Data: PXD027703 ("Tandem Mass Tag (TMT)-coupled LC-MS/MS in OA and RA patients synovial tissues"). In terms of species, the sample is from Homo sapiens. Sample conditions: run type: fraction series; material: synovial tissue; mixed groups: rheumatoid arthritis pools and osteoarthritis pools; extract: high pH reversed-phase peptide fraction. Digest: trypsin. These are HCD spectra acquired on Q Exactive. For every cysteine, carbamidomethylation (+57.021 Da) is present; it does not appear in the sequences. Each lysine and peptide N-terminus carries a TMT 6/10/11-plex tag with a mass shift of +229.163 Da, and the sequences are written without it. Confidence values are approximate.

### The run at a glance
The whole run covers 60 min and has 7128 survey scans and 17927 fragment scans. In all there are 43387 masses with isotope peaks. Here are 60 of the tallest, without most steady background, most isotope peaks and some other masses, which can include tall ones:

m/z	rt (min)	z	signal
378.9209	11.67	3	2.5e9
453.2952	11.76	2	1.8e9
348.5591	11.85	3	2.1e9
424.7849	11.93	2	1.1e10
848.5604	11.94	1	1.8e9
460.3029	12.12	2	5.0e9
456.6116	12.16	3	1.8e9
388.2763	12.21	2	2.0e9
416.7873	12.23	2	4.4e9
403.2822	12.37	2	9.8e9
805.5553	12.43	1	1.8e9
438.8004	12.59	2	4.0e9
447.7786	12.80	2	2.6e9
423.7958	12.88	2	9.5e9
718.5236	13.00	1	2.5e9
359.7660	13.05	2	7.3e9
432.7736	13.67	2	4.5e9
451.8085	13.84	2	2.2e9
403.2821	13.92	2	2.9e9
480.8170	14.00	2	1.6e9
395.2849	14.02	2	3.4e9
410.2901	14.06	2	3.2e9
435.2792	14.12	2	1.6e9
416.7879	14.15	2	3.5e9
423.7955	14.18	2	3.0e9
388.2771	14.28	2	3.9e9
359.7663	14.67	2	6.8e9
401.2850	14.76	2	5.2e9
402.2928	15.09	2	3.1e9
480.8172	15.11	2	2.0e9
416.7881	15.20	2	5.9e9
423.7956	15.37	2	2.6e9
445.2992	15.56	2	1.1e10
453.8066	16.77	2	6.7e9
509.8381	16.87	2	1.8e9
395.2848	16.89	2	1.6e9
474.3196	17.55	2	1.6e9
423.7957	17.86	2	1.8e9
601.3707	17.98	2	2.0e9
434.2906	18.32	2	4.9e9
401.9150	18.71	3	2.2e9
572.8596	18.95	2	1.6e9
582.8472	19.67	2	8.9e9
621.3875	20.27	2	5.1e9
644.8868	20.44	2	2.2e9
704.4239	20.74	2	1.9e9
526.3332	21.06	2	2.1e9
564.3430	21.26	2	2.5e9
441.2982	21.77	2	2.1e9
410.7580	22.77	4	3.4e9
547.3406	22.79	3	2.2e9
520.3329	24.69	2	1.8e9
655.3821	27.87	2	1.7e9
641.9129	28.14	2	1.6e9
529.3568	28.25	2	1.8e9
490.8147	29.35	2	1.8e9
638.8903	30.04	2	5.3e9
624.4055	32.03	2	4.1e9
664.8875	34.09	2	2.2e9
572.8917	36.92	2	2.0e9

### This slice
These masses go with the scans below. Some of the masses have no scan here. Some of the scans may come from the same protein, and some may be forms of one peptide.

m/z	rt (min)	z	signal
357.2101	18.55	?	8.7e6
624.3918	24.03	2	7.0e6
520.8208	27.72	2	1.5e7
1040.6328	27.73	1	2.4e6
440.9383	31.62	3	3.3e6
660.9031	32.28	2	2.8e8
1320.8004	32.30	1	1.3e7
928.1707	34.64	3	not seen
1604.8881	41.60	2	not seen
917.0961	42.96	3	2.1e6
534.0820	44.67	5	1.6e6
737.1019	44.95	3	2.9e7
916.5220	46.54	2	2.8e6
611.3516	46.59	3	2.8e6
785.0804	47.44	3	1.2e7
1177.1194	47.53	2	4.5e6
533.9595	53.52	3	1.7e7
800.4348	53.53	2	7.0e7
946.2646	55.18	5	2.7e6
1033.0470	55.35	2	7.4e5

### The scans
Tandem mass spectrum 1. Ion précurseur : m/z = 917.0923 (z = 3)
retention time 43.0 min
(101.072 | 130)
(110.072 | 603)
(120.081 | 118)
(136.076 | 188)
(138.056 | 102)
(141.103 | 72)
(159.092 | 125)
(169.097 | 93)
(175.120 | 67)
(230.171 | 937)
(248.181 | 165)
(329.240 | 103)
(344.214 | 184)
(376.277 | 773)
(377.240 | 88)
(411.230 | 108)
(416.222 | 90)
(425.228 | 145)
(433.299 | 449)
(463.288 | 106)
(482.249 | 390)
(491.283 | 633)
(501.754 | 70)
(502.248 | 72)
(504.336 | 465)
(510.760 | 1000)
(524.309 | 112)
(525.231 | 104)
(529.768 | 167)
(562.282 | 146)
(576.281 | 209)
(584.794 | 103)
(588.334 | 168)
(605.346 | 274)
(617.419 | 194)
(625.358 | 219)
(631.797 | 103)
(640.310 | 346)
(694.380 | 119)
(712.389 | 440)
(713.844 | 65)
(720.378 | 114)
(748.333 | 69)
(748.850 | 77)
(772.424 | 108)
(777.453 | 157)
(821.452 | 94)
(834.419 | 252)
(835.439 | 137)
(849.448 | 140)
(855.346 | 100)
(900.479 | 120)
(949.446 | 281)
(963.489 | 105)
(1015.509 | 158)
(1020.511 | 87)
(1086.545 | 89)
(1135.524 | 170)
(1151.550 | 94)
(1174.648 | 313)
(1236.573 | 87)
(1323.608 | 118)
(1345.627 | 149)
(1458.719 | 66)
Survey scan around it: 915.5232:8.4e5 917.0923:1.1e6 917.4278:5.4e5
Assignments:
ion	m/z
imm Q	101.072
imm H	110.072
imm F	120.081
imm W	159.092
whole tag	230.171
y1	376.277
b1	377.240
b5-H2O^2+	416.222
b5^2+	425.228
b6^2+	482.249
b7-H2O^2+	501.754
b7-NH3^2+	502.248
b7^2+	510.760
b2	524.309
b8^2+	576.281
y3	605.346
b3	625.358
b9-NH3^2+	631.797
b9^2+	640.310
b4-H2O	694.380
b4	712.389
b10^2+	713.844
y4	720.378
b11-NH3^2+	748.850
a5	821.452
y5	834.419
b5	849.448
y6	949.446
b6	963.489
b7	1020.511
y7	1135.524
b8	1151.550
y8	1236.573
y9	1323.608
Peptide: FFTSHNGMQFSTWDNDNDK, 0.90

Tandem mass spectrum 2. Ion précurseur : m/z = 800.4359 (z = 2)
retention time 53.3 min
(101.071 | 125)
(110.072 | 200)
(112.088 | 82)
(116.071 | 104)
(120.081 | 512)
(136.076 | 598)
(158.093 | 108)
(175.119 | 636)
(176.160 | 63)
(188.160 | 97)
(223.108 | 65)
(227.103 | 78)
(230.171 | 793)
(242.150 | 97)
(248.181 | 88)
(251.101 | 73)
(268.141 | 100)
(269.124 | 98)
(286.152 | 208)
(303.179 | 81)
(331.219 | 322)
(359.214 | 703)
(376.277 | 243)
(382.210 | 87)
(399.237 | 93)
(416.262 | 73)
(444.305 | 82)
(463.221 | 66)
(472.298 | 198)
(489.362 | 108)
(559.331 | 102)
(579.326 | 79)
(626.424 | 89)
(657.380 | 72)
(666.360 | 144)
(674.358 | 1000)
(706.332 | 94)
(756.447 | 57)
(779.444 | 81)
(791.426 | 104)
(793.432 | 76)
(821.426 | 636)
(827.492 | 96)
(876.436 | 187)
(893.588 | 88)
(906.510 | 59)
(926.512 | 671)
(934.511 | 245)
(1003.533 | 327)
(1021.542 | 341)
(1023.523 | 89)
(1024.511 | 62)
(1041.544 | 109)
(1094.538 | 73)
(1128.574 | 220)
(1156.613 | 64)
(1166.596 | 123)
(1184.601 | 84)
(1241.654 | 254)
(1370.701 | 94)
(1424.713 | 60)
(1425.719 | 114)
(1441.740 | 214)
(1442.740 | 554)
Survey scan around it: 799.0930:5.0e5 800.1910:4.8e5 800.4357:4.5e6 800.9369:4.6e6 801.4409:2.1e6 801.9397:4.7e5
Assignments:
ion	m/z
imm Q	101.071
imm R-NH3	112.088
imm F	120.081
imm Y	136.076
y1-NH3	158.093
y1	175.119
internal SY-CO	223.108
whole tag	230.171
internal LQ	242.150
internal SY	251.101
y2-NH3	286.152
y2	303.179
a1	331.219
b1	359.214
y3-NH3	399.237
y3	416.262
a2	444.305
internal LSDF	463.221
b2	472.298
b3	559.331
y4	579.326
y5	666.360
b4	674.358
y6	779.444
precursor-H2O^2+	791.426
a5	793.432
b5	821.426
a6	906.510
y7	926.512
b6	934.511
b7-H2O	1003.533
b7	1021.542
y8-H2O	1023.523
y8-NH3	1024.511
y8	1041.544
y9	1128.574
a8	1156.613
b8-H2O	1166.596
b8	1184.601
y10	1241.654
Peptide: ELSDFISYLQR, 0.99

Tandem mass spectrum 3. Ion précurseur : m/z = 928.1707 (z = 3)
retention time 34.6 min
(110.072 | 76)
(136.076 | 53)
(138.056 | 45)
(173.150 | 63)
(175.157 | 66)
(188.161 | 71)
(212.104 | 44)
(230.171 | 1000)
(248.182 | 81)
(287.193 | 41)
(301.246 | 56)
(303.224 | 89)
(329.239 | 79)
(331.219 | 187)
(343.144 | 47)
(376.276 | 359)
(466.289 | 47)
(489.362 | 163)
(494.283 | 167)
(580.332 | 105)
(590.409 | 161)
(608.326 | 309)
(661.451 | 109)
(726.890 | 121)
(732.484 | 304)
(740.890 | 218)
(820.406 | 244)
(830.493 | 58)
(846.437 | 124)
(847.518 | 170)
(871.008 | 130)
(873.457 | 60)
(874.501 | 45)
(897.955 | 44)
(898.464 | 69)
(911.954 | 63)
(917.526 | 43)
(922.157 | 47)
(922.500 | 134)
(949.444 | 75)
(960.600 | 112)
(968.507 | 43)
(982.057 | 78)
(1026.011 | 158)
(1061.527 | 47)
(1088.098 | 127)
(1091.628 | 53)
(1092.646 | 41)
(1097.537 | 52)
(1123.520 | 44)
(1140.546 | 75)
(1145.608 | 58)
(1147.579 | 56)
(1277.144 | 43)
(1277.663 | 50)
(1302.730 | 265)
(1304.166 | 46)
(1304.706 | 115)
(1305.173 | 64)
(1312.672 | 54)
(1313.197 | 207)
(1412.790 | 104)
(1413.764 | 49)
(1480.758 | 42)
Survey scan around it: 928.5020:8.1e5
Assignments:
ion	m/z
imm Y	136.076
internal NP	212.104
whole tag	230.171
y3-NH3^2+	287.193
a1	303.224
b1	331.219
internal PNM	343.144
y1	376.276
a2	466.289
y2	489.362
b2	494.283
a3	580.332
y3	590.409
b3	608.326
y4	661.451
y5	732.484
b9^2+	740.890
b5	820.406
y11^2+	830.493
b11^2+	846.437
y6	847.518
internal PDESSK	873.457
b12^2+	911.954
y13^2+	917.526
precursor-H2O^3+	922.157
precursor-NH3^3+	922.500
b6	949.444
y7	960.600
b13^2+	968.507
y14^2+	982.057
b14^2+	1026.011
b15^2+	1061.527
y16^2+	1088.098
y8	1091.628
b8	1123.520
b17^2+	1147.579
y10	1302.730
b9	1480.758
Peptide: TYNPDESSKPNMIDAATLK, 0.99

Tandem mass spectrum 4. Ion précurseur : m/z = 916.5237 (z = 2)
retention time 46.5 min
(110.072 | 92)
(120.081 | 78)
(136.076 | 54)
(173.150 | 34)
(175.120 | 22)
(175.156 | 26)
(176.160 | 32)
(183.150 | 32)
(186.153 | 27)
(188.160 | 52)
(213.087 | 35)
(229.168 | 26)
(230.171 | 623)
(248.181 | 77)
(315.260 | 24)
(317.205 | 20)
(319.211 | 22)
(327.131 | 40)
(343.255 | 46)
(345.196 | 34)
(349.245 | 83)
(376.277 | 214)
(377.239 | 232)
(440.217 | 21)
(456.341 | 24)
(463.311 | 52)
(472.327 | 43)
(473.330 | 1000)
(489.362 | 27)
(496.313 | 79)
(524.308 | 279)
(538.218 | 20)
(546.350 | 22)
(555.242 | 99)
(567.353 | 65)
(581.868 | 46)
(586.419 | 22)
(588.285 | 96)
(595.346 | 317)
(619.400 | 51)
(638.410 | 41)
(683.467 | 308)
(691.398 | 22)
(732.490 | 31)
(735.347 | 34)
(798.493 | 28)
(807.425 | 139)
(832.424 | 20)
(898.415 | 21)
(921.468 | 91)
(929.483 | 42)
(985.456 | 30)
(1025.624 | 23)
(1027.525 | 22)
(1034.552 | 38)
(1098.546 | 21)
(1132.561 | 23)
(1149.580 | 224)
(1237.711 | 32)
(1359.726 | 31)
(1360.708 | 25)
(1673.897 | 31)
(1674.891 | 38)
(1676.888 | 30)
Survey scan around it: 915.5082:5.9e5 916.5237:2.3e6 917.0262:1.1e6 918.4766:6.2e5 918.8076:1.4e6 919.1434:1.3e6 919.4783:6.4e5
Assignments:
ion	m/z
imm F	120.081
internal PD	213.087
whole tag	230.171
internal PDN	327.131
a1	349.245
y1	376.277
b1	377.239
internal PDNL	440.217
y2	473.330
a2	496.313
b2	524.308
internal PDNLD	555.242
a3	567.353
y3	586.419
b3	595.346
y4	683.467
y5	798.493
b5	807.425
b6	921.468
y7	1025.624
b7	1034.552
b8-NH3	1132.561
b8	1149.580
y9	1237.711
b10	1359.726
Peptide: FFAPDNLDPIPK, 0.99

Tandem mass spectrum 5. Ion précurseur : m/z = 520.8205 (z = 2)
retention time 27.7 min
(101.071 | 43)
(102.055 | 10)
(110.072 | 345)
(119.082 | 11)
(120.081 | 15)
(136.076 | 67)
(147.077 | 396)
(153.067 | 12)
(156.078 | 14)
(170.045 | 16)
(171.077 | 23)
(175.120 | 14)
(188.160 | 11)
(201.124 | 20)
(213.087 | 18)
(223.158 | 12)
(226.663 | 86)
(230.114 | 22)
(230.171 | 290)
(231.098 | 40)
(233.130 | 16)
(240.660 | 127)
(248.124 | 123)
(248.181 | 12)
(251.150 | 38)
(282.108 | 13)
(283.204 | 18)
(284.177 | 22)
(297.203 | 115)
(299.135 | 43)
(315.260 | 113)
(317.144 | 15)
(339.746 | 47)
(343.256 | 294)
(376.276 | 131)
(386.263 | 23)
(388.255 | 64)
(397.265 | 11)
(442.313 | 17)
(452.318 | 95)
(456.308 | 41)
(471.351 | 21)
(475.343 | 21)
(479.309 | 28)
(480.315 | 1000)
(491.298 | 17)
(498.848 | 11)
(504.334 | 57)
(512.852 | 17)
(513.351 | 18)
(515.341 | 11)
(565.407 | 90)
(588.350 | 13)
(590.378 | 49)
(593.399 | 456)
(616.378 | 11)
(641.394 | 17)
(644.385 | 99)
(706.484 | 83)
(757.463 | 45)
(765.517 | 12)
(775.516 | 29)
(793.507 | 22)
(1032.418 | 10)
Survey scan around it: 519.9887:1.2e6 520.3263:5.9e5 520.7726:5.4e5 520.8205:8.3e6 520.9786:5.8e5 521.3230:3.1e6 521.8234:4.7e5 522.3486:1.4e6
Assignments:
ion	m/z
imm Q	101.071
imm H	110.072
y1	147.077
internal IS	201.124
internal HL-CO	223.158
y2-H2O	230.114
whole tag	230.171
y2-NH3	231.098
y2	248.124
internal HL	251.150
a1	315.260
y3-H2O	317.144
b1	343.256
b5-H2O^2+	388.255
b5^2+	397.265
a2	452.318
b2	480.315
a3	565.407
b3	593.399
b4	706.484
Peptide: IHLISTQ, 0.98

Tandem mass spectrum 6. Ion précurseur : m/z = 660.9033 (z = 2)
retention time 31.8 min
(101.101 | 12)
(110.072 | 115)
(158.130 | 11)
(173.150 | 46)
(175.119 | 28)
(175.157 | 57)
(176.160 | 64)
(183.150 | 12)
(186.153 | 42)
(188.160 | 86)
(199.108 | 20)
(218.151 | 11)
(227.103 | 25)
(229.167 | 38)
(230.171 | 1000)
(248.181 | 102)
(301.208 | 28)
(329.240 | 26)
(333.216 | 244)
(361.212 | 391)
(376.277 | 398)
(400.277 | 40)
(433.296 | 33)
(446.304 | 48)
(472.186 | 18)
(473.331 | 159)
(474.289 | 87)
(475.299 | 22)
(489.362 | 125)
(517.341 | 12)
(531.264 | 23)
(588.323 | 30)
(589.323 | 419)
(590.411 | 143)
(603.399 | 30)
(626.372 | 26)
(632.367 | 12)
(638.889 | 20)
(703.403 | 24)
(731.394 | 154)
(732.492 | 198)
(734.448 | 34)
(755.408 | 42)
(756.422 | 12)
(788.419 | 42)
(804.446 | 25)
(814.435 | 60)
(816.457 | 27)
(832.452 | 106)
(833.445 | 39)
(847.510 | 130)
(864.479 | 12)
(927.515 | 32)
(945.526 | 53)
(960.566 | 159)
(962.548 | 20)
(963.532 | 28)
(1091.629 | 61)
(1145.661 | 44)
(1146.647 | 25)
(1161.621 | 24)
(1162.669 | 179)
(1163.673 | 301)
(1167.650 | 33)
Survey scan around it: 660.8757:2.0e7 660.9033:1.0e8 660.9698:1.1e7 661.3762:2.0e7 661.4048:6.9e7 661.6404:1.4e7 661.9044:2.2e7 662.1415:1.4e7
Relative to scan 3, the neutral mass is about 1461.70 Da lighter. Shared peaks include that scan's y1, y2, y3, y5 and y6.
Assignments:
ion	m/z
whole tag	230.171
a1	333.216
b1	361.212
y1	376.277
a2	446.304
b2	474.289
y2	489.362
b3	589.323
y3	590.411
a5	703.403
b5	731.394
y5	732.492
a6	804.446
b6-H2O	814.435
b6	832.452
y6	847.510
b7-H2O	927.515
b7	945.526
Peptide: MIDAATLK, 0.98

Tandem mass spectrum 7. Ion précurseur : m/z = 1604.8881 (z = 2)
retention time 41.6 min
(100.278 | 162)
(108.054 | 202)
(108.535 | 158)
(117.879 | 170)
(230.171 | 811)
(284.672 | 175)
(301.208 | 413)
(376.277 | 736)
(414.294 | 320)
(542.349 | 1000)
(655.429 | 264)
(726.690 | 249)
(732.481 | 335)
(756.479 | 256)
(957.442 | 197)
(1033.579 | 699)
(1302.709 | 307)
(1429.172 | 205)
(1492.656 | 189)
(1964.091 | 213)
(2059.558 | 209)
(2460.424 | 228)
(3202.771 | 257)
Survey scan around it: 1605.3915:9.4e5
Assignments:
ion	m/z
whole tag	230.171
b1	301.208
y1	376.277
b2	414.294
b3	542.349
b4	655.429
y5	732.481
b5	756.479
b7	1033.579
y10	1302.709
Peptide: AIQLTYNPDESSKPNMIDAATLK selected as M+1, 0.90

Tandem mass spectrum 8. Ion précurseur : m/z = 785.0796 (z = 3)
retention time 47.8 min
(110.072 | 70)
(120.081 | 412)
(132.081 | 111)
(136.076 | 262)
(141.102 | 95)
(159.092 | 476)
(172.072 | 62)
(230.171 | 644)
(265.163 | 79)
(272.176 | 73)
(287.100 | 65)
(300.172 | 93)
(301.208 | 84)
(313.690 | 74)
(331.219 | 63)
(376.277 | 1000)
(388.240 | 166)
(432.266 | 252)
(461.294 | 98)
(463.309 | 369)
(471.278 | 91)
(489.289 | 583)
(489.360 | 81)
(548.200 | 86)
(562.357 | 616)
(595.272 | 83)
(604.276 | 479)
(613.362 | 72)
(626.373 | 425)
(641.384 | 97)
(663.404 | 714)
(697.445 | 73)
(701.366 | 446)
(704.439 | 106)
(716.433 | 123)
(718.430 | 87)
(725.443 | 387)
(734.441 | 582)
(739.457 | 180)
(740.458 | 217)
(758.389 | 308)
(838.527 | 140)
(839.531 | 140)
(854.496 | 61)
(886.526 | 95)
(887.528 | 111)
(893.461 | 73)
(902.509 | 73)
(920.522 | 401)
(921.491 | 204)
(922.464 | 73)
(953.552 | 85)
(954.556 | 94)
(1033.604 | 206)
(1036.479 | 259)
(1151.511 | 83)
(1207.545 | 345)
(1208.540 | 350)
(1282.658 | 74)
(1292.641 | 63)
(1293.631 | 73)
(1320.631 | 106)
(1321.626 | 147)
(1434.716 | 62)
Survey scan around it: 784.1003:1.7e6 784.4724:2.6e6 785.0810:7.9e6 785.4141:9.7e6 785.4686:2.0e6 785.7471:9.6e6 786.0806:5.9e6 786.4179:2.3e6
Assignments:
ion	m/z
imm Y	136.076
imm W	159.092
internal NG	172.072
whole tag	230.171
internal IW-CO	272.176
internal DNG	287.100
internal IW	300.172
b1	301.208
y1	376.277
b2	388.240
a3	461.294
b3-H2O	471.278
b3	489.289
internal PN(+0.98)GYD	548.200
y2	562.357
y3	663.404
b5	701.366
y4-H2O	716.433
y4	734.441
b6	758.389
y5-H2O	902.509
y5	920.522
y6	1033.604
b8	1036.479
b10	1207.545
b10 iso1	1208.540
a11	1292.641
b11	1320.631
b11 iso1	1321.626
Peptide: ASTPN(+0.98)GYDNGIIWATWK, 0.98

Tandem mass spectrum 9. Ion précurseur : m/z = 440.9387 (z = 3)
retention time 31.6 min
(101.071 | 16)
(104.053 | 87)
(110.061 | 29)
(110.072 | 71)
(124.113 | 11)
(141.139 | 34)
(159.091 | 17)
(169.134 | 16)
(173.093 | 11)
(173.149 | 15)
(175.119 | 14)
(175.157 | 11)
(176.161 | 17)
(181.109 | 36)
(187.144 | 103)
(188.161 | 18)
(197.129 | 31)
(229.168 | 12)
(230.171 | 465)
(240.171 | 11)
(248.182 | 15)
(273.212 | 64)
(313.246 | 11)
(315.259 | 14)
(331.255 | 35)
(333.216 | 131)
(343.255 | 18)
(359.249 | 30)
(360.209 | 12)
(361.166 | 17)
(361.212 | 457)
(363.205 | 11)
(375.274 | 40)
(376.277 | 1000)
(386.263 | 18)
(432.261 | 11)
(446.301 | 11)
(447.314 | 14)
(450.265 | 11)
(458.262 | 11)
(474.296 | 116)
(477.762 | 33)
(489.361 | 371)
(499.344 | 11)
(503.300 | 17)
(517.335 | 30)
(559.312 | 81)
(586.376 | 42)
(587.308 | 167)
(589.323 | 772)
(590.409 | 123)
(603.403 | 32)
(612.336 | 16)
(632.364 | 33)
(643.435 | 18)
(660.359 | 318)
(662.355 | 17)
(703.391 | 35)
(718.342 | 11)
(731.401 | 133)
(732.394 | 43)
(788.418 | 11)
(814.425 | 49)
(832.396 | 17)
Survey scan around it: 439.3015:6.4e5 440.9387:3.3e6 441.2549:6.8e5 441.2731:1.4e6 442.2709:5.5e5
The same neutral mass as scan 6, at another charge and at about the same time. The peaks in common include that scan's b1, b2, b3, b5, y1, y2 and y3.
Assignments:
ion	m/z
imm M	104.053
internal AT	173.093
whole tag	230.171
a1	333.216
y1-NH3	359.249
b1	361.212
y1	376.277
a2	446.301
b2	474.296
y2	489.361
b3	589.323
y3	590.409
a4	632.364
y4-H2O	643.435
b4	660.359
b5	731.401
Peptide: MIDAATLK, 0.98

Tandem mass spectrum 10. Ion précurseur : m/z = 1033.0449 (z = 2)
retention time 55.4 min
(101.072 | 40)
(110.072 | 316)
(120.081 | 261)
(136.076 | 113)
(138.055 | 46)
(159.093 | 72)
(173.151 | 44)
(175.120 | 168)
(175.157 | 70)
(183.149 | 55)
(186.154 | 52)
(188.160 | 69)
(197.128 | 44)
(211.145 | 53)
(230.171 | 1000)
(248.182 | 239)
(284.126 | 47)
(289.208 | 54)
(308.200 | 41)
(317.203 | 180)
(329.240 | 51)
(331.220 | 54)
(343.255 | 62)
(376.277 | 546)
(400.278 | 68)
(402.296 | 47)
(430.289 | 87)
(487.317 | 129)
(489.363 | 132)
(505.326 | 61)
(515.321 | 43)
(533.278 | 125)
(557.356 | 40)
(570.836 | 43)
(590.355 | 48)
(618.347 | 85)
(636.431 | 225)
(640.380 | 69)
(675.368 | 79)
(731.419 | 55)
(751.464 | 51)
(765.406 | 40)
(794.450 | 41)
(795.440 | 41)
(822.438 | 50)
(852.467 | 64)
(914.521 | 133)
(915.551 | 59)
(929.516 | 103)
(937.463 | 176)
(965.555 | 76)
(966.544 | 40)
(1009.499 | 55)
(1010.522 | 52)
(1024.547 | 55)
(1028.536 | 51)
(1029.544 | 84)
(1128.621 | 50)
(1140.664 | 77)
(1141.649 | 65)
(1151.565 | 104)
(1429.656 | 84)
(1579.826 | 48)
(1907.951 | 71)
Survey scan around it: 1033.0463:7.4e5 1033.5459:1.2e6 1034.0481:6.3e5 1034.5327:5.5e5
Assignments:
ion	m/z
imm F	120.081
imm Y	136.076
whole tag	230.171
a1	289.208
b1	317.203
y1	376.277
a2	402.296
b2	430.289
b3	487.317
y2	489.363
a4	590.355
b4	618.347
y3	636.431
b5	675.368
y4	751.464
a6	794.450
b6	822.438
y5	914.521
b7	937.463
precursor-NH3^2+	1024.547
y6	1029.544
y7	1128.621
b9	1151.565
b11	1429.656
Peptide: SLGMGFDVDYDFLK, 0.99

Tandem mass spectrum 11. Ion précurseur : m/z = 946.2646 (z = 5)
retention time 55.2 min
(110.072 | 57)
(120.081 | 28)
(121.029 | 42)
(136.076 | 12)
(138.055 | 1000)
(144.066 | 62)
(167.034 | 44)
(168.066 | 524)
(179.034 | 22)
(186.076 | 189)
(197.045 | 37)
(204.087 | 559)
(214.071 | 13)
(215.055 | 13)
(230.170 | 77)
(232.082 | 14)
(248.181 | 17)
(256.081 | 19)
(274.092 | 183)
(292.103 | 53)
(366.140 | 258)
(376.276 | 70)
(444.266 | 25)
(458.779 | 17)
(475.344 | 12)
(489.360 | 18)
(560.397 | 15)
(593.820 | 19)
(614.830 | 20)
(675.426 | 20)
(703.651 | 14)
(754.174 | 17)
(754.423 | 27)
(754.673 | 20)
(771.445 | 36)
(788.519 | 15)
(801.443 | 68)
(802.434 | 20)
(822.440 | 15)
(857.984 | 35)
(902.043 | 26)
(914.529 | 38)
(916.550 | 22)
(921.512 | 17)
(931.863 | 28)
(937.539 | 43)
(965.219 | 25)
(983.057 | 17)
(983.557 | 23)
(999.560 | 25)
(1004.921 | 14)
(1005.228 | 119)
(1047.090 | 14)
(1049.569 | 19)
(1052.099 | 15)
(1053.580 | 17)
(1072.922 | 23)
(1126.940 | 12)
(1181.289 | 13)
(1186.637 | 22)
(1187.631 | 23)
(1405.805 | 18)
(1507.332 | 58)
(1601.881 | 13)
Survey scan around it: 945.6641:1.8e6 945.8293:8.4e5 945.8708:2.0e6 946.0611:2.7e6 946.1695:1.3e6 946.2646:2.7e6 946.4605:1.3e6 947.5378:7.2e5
Assignments:
ion	m/z
imm H	110.072
HexNAc fragment	138.055
HexNAc fragment	144.066
HexNAc-2H2O	168.066
HexNAc-H2O	186.076
HexNAc	204.087
whole tag	230.170
HexHexNAc	366.140
y1	376.276
b2	444.266
b4^2+	458.779
Y1^4+	754.174
Y1^4+ iso1	754.423
Y1^4+ iso2	754.673
b10^2+	801.443
b11^2+	857.984
b12^2+	914.529
b4	916.550
Y0^3+	937.539
b13^2+	983.057
y6	983.557
Y1^3+	1005.228
b14^2+	1047.090
Y2^3+	1072.922
Y3^3+	1126.940
Y0^2+	1405.805
Y1^2+	1507.332
b10	1601.881
Peptide: VDKDLQSLEDILHQVENK with an N-glycan of about 1915 Da, composition not settled, taking the precursor as the M+2 isotope peak, 0.90

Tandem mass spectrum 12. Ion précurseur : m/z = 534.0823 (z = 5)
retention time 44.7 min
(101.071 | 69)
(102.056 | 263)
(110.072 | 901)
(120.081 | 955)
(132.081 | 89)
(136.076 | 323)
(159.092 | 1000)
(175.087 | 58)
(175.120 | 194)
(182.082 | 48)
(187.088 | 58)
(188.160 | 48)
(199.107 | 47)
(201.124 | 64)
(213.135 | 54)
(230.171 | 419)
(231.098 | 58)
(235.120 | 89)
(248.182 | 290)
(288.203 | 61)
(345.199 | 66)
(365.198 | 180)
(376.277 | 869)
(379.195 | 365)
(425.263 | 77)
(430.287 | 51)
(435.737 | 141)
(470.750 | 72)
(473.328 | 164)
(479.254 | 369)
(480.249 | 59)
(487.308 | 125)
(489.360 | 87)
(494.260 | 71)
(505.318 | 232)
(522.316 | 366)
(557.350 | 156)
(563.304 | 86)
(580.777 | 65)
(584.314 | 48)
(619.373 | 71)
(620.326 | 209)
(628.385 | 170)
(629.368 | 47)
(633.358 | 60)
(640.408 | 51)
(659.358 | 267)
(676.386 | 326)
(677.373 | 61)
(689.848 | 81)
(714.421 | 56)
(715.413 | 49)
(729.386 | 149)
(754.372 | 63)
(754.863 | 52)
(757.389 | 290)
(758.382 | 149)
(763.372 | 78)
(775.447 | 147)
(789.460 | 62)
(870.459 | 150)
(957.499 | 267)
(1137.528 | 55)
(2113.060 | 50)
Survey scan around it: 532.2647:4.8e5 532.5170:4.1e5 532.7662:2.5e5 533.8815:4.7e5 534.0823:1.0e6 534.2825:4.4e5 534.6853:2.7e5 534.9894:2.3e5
Assignments:
ion	m/z
imm E	102.056
imm H	110.072
imm F	120.081
imm W	159.092
internal PT	199.107
internal LS	201.124
whole tag	230.171
internal TE	231.098
y1	376.277
b5^2+	379.195
b6^2+	435.737
b7^2+	479.254
y2-H2O	487.308
y2	505.318
b3	563.304
y3	619.373
b4	620.326
y4-NH3	659.358
y4	676.386
a5	729.386
b5	757.389
b13-H2O^2+	763.372
y5	789.460
b6	870.459
b7	957.499
Peptide: EGFGHLSPTGTTEFWLGNEK selected as M+1, 0.99

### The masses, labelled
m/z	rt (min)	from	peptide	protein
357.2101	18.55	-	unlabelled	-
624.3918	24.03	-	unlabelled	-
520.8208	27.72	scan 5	IHLISTQ	FGG
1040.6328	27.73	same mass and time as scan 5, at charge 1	IHLISTQ	FGG
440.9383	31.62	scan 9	MIDAATLK	FGG (or a close relative)
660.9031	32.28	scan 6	MIDAATLK	FGG (or a close relative)
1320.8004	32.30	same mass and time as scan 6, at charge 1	MIDAATLK	FGG (or a close relative)
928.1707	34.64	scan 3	TYNPDESSKPNMIDAATLK	FGG
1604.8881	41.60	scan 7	AIQLTYNPDESSKPNMIDAATLK selected as M+1	FGG
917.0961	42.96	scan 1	FFTSHNGMQFSTWDNDNDK	FGG
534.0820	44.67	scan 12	EGFGHLSPTGTTEFWLGNEK selected as M+1	FGG
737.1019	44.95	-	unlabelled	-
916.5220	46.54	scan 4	FFAPDNLDPIPK	ITIH2
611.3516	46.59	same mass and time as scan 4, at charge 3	FFAPDNLDPIPK	ITIH2
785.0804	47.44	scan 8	ASTPN(+0.98)GYDNGIIWATWK	FGG
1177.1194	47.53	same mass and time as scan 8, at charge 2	ASTPN(+0.98)GYDNGIIWATWK	FGG
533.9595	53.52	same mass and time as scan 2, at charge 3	ELSDFISYLQR	PDIA3
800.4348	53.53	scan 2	ELSDFISYLQR	PDIA3
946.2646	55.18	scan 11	VDKDLQSLEDILHQVENK with an N-glycan of about 1915 Da, composition not settled, taking the precursor as the M+2 isotope peak	FGG
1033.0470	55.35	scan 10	SLGMGFDVDYDFLK	ITIH2

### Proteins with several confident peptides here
- Scans 1, 3, 5, 6, 7, 8, 9, 11 and 12: 8 peptides of Fibrinogen gamma chain (FGG, P02679). These scans cover residues 62-79, 89-111, 239-265, 329-347 and 383-399 of its 453 residues. 1 of the peptides could also come from a close relative.
- Scans 4 and 10: 2 peptides of Inter-alpha-trypsin inhibitor heavy chain H2 (ITIH2, P19823). These scans cover residues 298-309 and 450-463 of its 946 residues.